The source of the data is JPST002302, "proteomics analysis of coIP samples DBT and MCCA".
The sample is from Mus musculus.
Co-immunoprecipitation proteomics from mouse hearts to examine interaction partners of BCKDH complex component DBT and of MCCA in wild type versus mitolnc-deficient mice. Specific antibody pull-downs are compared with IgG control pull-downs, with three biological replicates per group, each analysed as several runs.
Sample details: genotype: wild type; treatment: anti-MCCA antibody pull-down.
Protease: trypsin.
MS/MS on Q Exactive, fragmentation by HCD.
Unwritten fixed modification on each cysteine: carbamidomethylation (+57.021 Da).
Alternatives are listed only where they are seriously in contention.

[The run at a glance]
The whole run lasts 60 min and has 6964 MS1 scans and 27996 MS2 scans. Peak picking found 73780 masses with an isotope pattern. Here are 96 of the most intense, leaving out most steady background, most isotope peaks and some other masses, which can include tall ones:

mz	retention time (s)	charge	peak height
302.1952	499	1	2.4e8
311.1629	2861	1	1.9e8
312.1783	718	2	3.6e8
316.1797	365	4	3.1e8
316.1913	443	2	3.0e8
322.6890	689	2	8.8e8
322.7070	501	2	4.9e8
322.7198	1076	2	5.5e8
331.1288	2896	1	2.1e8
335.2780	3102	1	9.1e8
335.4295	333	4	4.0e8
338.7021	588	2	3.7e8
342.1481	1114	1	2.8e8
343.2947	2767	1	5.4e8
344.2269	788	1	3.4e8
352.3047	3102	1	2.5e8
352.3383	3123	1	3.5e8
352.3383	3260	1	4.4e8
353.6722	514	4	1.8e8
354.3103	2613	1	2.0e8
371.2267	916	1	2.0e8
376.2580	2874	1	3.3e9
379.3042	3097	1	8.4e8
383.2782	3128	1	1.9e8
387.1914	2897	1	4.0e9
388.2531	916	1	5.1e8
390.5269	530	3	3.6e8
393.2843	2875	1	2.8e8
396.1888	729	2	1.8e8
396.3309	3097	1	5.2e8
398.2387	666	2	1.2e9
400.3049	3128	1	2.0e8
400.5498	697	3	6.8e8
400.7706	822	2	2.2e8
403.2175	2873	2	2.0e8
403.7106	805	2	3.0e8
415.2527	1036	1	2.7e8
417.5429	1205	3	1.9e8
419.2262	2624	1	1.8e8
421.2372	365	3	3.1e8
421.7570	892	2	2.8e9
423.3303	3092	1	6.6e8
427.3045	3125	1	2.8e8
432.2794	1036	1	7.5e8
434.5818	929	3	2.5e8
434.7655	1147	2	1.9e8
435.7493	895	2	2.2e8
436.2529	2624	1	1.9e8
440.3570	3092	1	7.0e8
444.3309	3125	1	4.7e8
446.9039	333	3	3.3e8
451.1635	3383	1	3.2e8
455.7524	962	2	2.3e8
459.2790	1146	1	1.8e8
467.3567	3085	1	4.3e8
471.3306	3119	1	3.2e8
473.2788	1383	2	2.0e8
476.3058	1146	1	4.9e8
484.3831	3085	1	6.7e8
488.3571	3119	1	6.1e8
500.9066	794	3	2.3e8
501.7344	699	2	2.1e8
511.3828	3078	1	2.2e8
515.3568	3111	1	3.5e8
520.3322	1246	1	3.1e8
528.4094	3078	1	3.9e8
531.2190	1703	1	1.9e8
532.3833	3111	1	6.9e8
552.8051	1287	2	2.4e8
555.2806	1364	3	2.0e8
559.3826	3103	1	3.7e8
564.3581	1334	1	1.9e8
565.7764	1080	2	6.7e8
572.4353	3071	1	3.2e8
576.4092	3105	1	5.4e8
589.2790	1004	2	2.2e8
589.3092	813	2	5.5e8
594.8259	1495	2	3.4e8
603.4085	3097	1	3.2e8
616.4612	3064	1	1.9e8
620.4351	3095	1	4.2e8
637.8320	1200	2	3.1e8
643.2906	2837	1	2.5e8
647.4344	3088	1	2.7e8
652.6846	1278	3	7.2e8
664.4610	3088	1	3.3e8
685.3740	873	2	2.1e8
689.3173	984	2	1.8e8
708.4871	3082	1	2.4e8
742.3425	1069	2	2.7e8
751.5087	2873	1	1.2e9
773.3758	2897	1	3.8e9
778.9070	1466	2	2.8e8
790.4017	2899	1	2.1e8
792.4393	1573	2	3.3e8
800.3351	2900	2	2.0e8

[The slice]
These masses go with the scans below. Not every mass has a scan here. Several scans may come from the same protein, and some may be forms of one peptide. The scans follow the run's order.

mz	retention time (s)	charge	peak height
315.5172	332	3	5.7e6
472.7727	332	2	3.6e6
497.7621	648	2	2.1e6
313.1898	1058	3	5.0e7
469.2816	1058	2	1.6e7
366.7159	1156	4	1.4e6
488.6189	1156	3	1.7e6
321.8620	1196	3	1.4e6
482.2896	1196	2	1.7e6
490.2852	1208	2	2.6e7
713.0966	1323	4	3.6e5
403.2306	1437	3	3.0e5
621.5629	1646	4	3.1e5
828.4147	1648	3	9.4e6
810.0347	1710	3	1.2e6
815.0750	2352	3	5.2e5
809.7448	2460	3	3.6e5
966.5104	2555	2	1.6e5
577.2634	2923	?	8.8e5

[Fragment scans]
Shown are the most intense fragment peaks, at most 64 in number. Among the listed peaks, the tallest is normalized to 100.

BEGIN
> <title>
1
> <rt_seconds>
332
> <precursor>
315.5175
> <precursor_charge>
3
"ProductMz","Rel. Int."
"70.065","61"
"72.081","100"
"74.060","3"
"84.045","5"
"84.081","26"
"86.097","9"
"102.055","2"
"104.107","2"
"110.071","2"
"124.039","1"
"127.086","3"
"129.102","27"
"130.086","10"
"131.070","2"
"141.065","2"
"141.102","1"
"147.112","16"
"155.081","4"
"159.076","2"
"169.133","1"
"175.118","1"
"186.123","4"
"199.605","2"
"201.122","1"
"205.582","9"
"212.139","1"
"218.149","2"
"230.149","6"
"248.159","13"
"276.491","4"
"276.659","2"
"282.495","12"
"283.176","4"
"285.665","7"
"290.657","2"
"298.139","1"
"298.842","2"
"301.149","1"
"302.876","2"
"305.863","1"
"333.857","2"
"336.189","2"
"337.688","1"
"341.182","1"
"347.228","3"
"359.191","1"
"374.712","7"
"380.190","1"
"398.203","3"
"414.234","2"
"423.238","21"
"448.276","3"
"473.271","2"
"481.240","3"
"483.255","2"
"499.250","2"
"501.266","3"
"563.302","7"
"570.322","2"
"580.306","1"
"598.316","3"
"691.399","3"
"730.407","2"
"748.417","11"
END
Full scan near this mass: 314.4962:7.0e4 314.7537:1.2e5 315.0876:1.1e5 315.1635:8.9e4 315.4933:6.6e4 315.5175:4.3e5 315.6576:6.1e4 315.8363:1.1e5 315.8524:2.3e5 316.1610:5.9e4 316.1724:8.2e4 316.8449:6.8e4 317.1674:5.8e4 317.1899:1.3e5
Call: VPGKDTVTK
Reliability: confident, 99%
Alternative assignments: none found
From: Trifunctional enzyme subunit beta, mitochondrial (Hadhb, Q99JY0)
Peak labels:
  72.081 immonium V
  70.065 immonium P
  129.102 y1-H2O
  84.081 immonium K-NH3
  423.238 y8++
  147.112 y1
  248.159 y2
  282.495 y8+++
  748.417 y7
  130.086 y1-NH3
  374.712 y7++
  563.302 y5
  230.149 y2-H2O
  186.123 GK internal
  155.081 PG internal
  283.176 PGK internal
  398.203 PGKD internal
  74.060 y1++
  127.086 PG-CO internal
  448.276 y4
  598.316 b6
  347.228 y3
  691.399 y6
  414.234 y8-H2O++
  499.250 PGKDT internal
  290.657 b6-H2O++
  730.407 y7-H2O
  570.322 a6
  580.306 b6-H2O
  301.149 GKD internal
  337.688 y6-NH3++
  169.133 a2
  201.122 TV internal

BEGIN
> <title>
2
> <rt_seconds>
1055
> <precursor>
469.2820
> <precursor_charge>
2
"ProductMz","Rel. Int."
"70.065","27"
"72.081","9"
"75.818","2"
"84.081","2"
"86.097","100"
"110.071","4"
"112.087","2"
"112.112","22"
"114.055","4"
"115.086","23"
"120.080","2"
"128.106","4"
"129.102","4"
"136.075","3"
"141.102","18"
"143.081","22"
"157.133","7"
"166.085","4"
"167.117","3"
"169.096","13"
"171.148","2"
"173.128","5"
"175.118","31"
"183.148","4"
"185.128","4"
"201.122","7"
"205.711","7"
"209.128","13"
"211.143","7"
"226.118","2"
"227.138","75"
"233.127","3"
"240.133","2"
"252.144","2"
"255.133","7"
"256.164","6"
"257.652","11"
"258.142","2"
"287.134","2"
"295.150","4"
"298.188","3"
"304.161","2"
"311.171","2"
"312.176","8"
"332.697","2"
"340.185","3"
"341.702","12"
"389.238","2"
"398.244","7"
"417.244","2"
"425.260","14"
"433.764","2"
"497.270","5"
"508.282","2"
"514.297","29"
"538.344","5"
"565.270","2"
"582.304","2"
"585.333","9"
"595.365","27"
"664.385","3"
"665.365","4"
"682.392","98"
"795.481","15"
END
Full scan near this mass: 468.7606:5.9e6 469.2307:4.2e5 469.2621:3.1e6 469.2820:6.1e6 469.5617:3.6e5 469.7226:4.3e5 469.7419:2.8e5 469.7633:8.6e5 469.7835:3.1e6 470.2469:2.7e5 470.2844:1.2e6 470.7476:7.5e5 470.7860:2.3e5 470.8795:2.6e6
Call: AALSGLLHR
Reliability: confident, 99%
Alternative assignments: none found
From: Trifunctional enzyme subunit beta, mitochondrial (Hadhb, Q99JY0)
Peak labels:
  86.097 immonium L/I
  682.392 y6
  175.118 y1
  595.365 y5
  115.086 a2
  143.081 b2
  795.481 y7
  425.260 y3
  341.702 y6++
  312.176 y2
  201.122 LS internal
  398.244 y7++
  157.133 AL-CO internal
  256.164 b3
  173.128 LS-CO internal
  538.344 y4
  110.071 immonium H
  665.365 y6-NH3
  185.128 AL internal
  295.150 y2-NH3
  298.188 y5++
  664.385 y6-H2O
  332.697 y6-H2O++
  433.764 y8++
  389.238 y7-H2O++
  240.133 LSG-H2O internal
  112.087 immonium R-NH3
  258.142 LSG internal

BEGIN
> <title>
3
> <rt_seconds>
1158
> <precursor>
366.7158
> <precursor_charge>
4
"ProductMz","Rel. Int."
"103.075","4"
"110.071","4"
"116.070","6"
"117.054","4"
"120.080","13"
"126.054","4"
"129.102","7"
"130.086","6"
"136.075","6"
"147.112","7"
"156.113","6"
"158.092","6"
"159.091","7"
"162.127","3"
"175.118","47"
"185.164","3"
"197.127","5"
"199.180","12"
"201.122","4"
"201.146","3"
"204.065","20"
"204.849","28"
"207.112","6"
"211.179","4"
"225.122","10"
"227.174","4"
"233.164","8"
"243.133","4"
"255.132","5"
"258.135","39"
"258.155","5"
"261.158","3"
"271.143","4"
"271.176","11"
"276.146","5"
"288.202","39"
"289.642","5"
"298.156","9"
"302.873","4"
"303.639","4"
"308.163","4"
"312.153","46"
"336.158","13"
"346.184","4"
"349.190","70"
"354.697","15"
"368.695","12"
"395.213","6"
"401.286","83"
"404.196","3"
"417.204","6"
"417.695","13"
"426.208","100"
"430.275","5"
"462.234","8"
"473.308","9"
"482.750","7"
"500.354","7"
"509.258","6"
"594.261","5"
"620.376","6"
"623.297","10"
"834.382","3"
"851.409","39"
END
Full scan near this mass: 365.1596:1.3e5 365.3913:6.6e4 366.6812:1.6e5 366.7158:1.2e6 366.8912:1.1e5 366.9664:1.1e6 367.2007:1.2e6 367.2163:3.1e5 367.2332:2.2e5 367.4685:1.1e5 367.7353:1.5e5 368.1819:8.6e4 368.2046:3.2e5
Call: TRHNNLDLVIIR
Reliability: confident, 99%
Alternative assignments: none found
From: Isocitrate dehydrogenase [NAD] subunit, mitochondrial (Idh3b, Q91VA7)
Peak labels:
  426.208 b7++
  401.286 y3
  175.118 y1
  312.153 b5++
  288.202 y2
  851.409 b7
  417.695 b7-NH3++
  199.180 II-CO internal
  368.695 b6++
  271.176 y2-NH3
  623.297 b5
  500.354 y4
  482.750 b8++
  395.213 b3
  509.258 b4
  158.092 y1-NH3
  417.204 b7-H2O++
  258.155 b2
  255.132 b4++
  110.071 immonium H
  227.174 II internal
  303.639 b5-NH3++
  201.146 y3++
  834.382 b7-NH3

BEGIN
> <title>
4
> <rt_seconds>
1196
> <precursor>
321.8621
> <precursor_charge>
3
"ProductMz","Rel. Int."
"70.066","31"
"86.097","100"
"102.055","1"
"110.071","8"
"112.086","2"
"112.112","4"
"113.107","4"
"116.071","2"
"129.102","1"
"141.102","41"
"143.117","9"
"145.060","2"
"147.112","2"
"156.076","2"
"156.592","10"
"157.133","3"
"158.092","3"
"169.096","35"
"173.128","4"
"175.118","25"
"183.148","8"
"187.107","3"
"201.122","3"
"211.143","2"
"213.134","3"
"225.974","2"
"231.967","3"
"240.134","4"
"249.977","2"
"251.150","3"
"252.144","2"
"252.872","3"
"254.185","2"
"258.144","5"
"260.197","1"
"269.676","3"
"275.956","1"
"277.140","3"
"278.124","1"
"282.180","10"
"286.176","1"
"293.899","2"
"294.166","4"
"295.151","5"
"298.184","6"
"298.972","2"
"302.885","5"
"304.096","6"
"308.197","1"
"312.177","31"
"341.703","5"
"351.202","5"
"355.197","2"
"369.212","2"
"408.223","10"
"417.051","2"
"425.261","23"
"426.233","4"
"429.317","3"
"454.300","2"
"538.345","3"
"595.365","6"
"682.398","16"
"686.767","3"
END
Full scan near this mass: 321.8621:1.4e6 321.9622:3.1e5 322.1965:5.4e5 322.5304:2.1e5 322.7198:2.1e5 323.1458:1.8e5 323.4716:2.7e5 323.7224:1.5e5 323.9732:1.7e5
Relative to scan 2, the neutral mass is about 26.02 Da heavier. The peaks in common include scan 2's y1, y2, y3, y4, y5, y5++, y6 and y6++. Moved by the same mass: that scan's b2 to 169.096, b3 to 282.180.
Call: [Delta:H(2)C(2)]-AALSGLLHR
Reliability: probable, 85%
Alternative assignments: none found
From: Trifunctional enzyme subunit beta, mitochondrial (Hadhb, Q99JY0)
Peak labels:
  86.097 immonium L/I
  141.102 a2
  169.096 b2
  312.177 y2
  70.066 a1
  175.118 y1
  425.261 y3
  682.398 y6
  156.592 y2++
  282.180 b3
  408.223 b5-H2O
  110.071 immonium H
  298.184 y5++
  595.365 y5
  351.202 b4-H2O
  341.703 y6++
  295.151 y2-NH3
  258.144 LSG internal
  294.166 y2-H2O
  173.128 LS-CO internal
  426.233 b5
  240.134 LSG-H2O internal
  251.150 LH internal
  213.134 y3++
  538.345 y4
  201.122 LS internal
  158.092 y1-NH3
  269.676 y4++
  369.212 b4
  145.060 SG internal
  112.086 immonium R-NH3
  254.185 a3

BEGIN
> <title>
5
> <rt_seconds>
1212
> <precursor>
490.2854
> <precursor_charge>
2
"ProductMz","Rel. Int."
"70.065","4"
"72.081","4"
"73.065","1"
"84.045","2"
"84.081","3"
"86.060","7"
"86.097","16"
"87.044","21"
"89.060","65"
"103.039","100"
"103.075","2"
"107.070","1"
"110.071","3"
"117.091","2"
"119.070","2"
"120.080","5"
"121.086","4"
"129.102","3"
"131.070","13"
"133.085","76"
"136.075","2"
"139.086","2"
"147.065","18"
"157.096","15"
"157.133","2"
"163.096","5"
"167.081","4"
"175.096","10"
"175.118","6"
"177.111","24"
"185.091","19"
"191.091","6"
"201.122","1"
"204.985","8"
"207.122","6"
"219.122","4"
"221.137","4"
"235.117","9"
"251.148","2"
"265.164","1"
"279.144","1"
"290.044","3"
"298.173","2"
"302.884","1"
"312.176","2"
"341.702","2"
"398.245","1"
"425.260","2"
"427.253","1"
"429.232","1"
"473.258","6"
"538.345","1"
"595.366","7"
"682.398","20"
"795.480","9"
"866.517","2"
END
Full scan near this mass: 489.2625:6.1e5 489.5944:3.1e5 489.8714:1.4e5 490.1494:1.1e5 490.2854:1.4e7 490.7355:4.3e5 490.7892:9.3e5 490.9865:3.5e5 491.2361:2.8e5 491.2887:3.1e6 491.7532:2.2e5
Relative to scan 2, the neutral mass is about 42.01 Da heavier. Recurring here: scan 2's y2, y3, y4, y5, y6, y6++, y7 and y7++. Shifted by that mass: that scan's b2 to 185.091, b3 to 298.173.
Call: [Acetyl]-AALSGLLHR
Reliability: likely, 75%
Alternative assignments: none found
From: Trifunctional enzyme subunit beta, mitochondrial (Hadhb, Q99JY0), if the peptide is right
Peak labels:
  682.398 y6
  185.091 b2
  86.097 immonium L/I
  157.096 a2
  795.480 y7
  86.060 a1
  595.366 y5
  175.118 y1
  167.081 b2-H2O
  110.071 immonium H
  425.260 y3
  341.702 y6++
  312.176 y2
  298.173 b3
  866.517 y8
  398.245 y7++
  538.345 y4

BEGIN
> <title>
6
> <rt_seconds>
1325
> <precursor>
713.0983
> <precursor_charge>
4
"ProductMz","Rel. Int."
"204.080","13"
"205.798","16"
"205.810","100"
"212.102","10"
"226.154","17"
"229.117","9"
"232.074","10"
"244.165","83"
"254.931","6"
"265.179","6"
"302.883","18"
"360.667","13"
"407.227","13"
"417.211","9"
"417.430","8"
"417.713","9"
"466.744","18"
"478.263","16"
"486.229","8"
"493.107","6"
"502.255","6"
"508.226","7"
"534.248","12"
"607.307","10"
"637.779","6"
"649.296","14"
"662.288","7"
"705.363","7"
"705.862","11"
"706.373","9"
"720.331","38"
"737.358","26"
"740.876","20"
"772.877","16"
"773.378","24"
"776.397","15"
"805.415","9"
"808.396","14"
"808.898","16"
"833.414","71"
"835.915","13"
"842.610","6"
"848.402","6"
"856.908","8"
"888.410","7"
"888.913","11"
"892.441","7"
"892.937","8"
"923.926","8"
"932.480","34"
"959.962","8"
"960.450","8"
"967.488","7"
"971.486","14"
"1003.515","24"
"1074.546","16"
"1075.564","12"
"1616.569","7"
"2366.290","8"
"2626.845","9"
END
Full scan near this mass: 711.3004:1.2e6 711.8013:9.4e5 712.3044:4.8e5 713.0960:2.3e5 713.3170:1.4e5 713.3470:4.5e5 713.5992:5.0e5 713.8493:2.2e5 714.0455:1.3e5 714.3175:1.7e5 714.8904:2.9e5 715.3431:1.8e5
Call: KDGGQYALVAACAAGGQGHAM[Oxidation]IVEAYPK
Reliability: confident, 99%
Alternative assignments: none found
From: Trifunctional enzyme subunit beta, mitochondrial (Hadhb, Q99JY0)
Peak labels:
  244.165 y2
  833.414 b8
  720.331 b7
  932.480 b9
  737.358 y14++
  773.378 y15++ iso1
  1003.515 b10
  740.876 y15-CH4SO++
  466.744 b9++
  226.154 y2-H2O
  1074.546 b11
  772.877 y15++
  808.898 y16++ iso1
  478.263 y4
  776.397 y16-CH4SO++
  649.296 b6
  808.396 y16++
  360.667 b7++
  204.080 AC-CO internal
  407.227 y3
  705.862 y14-CH4SO++ iso1
  888.913 y17++ iso1
  232.074 AC internal
  607.307 y5
  417.713 b8++ iso1
  706.373 y6
  417.211 b8++
  805.415 a8
  229.117 VE internal
  923.926 y18++
  486.229 b5
  705.363 y14-CH4SO++
  888.410 y17++

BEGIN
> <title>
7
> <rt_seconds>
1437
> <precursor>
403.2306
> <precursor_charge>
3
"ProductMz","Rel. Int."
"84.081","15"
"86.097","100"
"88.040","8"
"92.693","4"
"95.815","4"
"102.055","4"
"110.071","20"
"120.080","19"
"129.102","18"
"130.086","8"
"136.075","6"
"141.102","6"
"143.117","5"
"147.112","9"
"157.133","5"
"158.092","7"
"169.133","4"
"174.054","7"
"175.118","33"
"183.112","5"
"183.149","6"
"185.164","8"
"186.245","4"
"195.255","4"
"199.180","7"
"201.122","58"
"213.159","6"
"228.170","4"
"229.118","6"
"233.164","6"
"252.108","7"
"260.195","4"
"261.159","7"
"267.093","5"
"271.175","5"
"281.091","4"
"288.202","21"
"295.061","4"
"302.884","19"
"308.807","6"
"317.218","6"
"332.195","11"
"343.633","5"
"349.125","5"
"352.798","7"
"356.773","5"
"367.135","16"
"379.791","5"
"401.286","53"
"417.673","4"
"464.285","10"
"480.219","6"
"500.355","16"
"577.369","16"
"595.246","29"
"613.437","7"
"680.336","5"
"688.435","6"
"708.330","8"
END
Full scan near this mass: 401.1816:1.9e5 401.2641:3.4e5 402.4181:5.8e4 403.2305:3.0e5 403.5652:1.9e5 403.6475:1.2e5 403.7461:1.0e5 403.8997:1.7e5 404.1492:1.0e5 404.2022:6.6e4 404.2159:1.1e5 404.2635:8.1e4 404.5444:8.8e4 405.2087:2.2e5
Compared with scan 3, the neutral mass is about 256.16 Da lighter. Recurring here: that scan's y1, y2, y3 and y4. Moved by the same mass: scan 3's b5 to 367.135 (b3 here), b7 to 595.246 (b5 here).
Call: HNN[Deamidated]LDLVIIR
Reliability: probable, 90%
Alternative assignments: HN[Deamidated]NLDLVIIR [unlikely, 5%]
From: Isocitrate dehydrogenase [NAD] subunit, mitochondrial (Idh3b, Q91VA7)
Peak labels, taking the likeliest candidate:
  86.097 immonium L/I
  201.122 N[Deamidated]L-CO internal
  401.286 y3
  175.118 y1
  595.246 b5
  288.202 y2
  110.071 immonium H
  367.135 b3
  500.355 y4
  708.330 b6
  88.040 immonium D
  185.164 LV-CO internal
  158.092 y1-NH3
  252.108 b2
  613.437 y5
  229.118 N[Deamidated]L internal
  213.159 LV internal
  480.219 b4
  271.175 y2-NH3
  349.125 b3-H2O
  680.336 a6

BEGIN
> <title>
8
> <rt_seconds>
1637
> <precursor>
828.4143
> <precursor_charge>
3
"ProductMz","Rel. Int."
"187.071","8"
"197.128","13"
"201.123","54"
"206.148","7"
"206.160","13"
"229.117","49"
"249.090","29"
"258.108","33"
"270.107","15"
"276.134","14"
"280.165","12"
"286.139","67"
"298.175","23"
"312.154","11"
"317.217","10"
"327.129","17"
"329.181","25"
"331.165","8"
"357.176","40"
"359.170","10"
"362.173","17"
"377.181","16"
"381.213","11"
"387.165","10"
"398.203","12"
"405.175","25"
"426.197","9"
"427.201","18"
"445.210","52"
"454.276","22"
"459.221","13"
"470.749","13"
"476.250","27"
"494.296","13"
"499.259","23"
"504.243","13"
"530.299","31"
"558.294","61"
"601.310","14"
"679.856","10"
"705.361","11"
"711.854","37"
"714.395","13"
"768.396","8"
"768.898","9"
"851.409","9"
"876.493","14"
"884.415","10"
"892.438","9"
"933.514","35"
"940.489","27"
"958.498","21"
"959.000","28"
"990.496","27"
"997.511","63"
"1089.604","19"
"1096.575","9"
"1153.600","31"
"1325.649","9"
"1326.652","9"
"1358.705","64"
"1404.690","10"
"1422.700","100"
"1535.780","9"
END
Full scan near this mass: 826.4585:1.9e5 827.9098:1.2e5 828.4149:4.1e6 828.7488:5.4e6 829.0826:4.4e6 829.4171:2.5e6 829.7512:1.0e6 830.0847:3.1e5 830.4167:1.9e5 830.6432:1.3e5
Call: VEGAFPVTM[Oxidation]LPGDGVGPELM[Oxidation]HAVK
Reliability: confident, 99%
Alternative assignments: none found
From: Isocitrate dehydrogenase [NAD] subunit, mitochondrial (Idh3b, Q91VA7)
Peak labels:
  1422.700 y14
  286.139 b3
  1358.705 y14-CH4SO
  997.511 y9
  558.294 PVTM[Oxidation]L internal
  201.123 a2
  445.210 PVTM[Oxidation] internal
  229.117 b2
  357.176 b4
  711.854 y14++
  933.514 y9-CH4SO
  258.108 EGA internal
  1153.600 y11
  249.090 TM[Oxidation] internal
  959.000 y19-CH4SO++ iso1
  990.496 y19++
  476.250 a5
  940.489 y8
  329.181 a4
  405.175 EGAF internal
  499.259 y9++
  298.175 PVT internal
  454.276 y4
  958.498 y19-CH4SO++
  1089.604 y11-CH4SO
  327.129 PGDG internal
  362.173 TM[Oxidation]L internal
  270.107 PGD internal
  276.134 GAF internal
  876.493 y8-CH4SO
  714.395 y6
  470.749 y8++
  197.128 PV internal
  504.243 b5
  280.165 PVT-H2O internal
  1404.690 y14-H2O
  679.856 y14-CH4SO++
  317.217 y3
  1535.780 y15
  768.898 y15++ iso1
  426.197 PGDGV internal
  1326.652 y13 iso1
  1096.575 y10
  1325.649 y13
  892.438 y17++
  187.071 EG internal
  768.396 y15++

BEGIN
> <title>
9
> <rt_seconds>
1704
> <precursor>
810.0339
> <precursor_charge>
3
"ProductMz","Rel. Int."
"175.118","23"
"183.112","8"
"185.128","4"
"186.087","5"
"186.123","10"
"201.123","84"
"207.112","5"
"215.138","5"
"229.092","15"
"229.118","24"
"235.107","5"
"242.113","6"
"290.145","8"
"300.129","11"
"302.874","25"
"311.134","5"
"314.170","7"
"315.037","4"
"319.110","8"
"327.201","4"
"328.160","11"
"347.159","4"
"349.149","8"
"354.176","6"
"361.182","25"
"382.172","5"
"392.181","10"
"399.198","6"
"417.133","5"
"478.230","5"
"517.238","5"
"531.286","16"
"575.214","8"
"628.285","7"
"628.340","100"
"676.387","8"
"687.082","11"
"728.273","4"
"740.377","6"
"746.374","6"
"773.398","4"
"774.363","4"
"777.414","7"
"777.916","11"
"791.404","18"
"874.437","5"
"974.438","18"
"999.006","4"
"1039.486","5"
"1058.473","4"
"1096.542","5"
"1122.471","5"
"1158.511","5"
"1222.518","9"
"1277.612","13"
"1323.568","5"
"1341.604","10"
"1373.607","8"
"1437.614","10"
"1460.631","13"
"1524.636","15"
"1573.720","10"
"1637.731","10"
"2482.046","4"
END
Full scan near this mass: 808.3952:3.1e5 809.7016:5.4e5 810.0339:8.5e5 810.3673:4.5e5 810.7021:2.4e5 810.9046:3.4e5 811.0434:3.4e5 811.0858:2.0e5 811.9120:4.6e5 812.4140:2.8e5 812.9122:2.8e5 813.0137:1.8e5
Call: unknown

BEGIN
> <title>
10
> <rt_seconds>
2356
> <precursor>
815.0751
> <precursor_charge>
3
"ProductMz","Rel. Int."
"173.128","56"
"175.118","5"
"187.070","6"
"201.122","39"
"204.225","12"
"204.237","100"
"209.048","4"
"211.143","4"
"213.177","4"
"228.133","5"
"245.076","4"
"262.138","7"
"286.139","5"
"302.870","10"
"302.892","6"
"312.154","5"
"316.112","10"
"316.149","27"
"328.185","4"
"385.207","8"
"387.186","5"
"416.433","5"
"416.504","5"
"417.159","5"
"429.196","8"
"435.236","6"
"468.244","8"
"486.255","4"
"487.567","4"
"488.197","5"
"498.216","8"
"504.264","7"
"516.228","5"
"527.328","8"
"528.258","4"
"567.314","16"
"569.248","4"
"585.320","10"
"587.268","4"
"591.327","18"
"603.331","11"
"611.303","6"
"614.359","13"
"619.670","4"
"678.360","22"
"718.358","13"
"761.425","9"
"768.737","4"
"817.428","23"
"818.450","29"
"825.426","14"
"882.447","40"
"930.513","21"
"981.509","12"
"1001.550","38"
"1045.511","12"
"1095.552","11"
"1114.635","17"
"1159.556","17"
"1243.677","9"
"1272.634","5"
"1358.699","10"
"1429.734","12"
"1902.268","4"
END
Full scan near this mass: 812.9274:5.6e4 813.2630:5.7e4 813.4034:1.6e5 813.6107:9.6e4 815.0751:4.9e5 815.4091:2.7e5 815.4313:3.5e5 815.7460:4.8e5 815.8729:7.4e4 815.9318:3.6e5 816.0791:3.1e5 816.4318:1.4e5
Call: TVDIGVVTAEDALNYGFSGVM[Oxidation]LR
Reliability: confident, 99%
Alternative assignments: none found
From: NADH dehydrogenase [ubiquinone] iron-sulfur protein 2, mitochondrial (Ndufs2, Q91WD5)
Peak labels:
  173.128 a2
  882.447 y8
  201.122 b2
  818.450 y8-CH4SO
  316.149 b3
  678.360 y6
  591.327 y5
  1159.556 y10
  567.314 b6-H2O
  825.426 y7
  614.359 y6-CH4SO
  981.509 y9-CH4SO
  1045.511 y9
  1095.552 y10-CH4SO
  585.320 b6
  316.112 AED internal
  761.425 y7-CH4SO
  385.207 VDIG internal
  527.328 y5-CH4SO
  429.196 EDAL internal
  468.244 b5-H2O
  435.236 y3
  417.159 TAED internal
  1272.634 y11
  286.139 DIG internal
  175.118 y1
  486.255 b5
  328.185 VDI internal
Likely also present: SLADELALVDVLEDK (2+, m/z 815.44): y2 262.138, b4 387.186, y4 504.264, b5 516.228, y5 603.331, y6 718.358, y7 817.428, y8 930.513, y9 1001.550, y10 1114.635, y11 1243.677, y12 1358.699, y13 1429.734

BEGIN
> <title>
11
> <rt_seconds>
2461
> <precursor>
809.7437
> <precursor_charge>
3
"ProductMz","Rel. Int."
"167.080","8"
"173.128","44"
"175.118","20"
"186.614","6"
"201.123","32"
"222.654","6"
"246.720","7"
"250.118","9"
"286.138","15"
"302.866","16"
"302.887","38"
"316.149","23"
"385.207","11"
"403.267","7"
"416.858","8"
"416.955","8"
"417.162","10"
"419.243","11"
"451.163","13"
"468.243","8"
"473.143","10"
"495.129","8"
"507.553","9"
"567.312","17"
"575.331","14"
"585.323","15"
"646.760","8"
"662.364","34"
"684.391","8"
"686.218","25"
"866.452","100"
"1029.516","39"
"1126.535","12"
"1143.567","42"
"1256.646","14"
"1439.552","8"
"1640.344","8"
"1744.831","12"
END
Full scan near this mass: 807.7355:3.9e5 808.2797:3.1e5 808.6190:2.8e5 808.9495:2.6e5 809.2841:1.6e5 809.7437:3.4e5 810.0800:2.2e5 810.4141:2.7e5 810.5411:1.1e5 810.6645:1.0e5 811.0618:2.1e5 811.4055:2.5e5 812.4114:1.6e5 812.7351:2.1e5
Relative to scan 10, this peptide measures about 15.99 Da lighter. Shared peaks include scan 10's b2, b3, b6 and y1. Moved by the same mass: scan 10's y3 to 419.243, y5 to 575.331, y6 to 662.364, y8 to 866.452, y9 to 1029.516.
Call: TVDIGVVTAEDALNYGFSGVMLR
Reliability: confident, 99%
Alternative assignments: none found
From: NADH dehydrogenase [ubiquinone] iron-sulfur protein 2, mitochondrial (Ndufs2, Q91WD5)
Peak labels:
  866.452 y8
  173.128 a2
  1143.567 y10
  1029.516 y9
  662.364 y6
  201.123 b2
  316.149 b3
  175.118 y1
  567.312 b6-H2O
  585.323 b6
  286.138 DIG internal
  1256.646 y11
  575.331 y5
  1126.535 y10-NH3
  385.207 VDIG internal
  419.243 y3
  417.162 TAED internal
  468.243 b5-H2O
  684.391 b7

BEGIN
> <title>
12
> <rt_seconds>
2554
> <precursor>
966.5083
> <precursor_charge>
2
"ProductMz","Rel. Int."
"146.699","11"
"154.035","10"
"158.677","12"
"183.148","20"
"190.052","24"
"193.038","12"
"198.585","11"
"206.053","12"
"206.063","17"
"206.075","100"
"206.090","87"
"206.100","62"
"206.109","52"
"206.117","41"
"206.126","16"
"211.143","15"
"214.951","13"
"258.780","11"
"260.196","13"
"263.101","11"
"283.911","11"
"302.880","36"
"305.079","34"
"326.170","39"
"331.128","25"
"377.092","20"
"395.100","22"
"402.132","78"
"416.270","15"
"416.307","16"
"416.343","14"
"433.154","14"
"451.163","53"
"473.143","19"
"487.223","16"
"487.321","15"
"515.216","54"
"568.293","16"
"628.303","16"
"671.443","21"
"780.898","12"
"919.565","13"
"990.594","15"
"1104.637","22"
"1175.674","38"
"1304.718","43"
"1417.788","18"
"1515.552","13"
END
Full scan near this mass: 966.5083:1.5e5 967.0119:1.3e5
Call: [Acetyl]-M[Oxidation]DPLLEANATFALNLLK
Reliability: confident, 99%
Alternative assignments: none found
From: SPI3C (Serpinb6c, Q8VHQ0)
Peak labels:
  402.132 b3
  515.216 b4
  1304.718 y12
  326.170 DPL internal
  1175.674 y11
  305.079 b2
  190.052 b1
  1104.637 y10
  671.443 y6
  1417.788 y13
  628.303 b5
  487.223 a4
  487.321 y4
  990.594 y9
  919.565 y8
  260.196 y2

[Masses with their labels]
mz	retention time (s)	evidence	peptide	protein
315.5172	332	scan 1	VPGKDTVTK	Hadhb
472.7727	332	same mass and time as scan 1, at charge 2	VPGKDTVTK	Hadhb
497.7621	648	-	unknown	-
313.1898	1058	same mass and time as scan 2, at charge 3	AALSGLLHR	Hadhb
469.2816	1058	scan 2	AALSGLLHR	Hadhb
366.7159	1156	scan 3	TRHNNLDLVIIR	Idh3b
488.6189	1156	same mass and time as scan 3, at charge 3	TRHNNLDLVIIR	Idh3b
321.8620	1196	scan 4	[Delta:H(2)C(2)]-AALSGLLHR	Hadhb
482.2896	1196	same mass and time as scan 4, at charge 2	[Delta:H(2)C(2)]-AALSGLLHR	Hadhb
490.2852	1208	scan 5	[Acetyl]-AALSGLLHR (uncertain)	Hadhb, if the peptide is right
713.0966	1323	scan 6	KDGGQYALVAACAAGGQGHAM[Oxidation]IVEAYPK	Hadhb
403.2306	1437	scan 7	HNN[Deamidated]LDLVIIR (site uncertain)	Idh3b
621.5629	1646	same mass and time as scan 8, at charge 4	VEGAFPVTM[Oxidation]LPGDGVGPELM[Oxidation]HAVK	Idh3b
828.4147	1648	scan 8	VEGAFPVTM[Oxidation]LPGDGVGPELM[Oxidation]HAVK	Idh3b
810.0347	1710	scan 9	unknown	-
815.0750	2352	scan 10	TVDIGVVTAEDALNYGFSGVM[Oxidation]LR	Ndufs2
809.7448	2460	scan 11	TVDIGVVTAEDALNYGFSGVMLR	Ndufs2
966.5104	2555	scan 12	[Acetyl]-M[Oxidation]DPLLEANATFALNLLK	Serpinb6c
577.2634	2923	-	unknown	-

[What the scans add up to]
- Scans 1, 2, 4 and 6: 3 peptides of Trifunctional enzyme subunit beta, mitochondrial (Hadhb, Q99JY0). These scans cover residues 83-91, 270-278 and 448-475 of its 475 residues. Scan 5 may belong here too.
- Scans 3, 7 and 8: 3 peptides of Isocitrate dehydrogenase [NAD] subunit, mitochondrial (Idh3b, Q91VA7). These scans cover residues 44-67 and 152-163 of its 384 residues.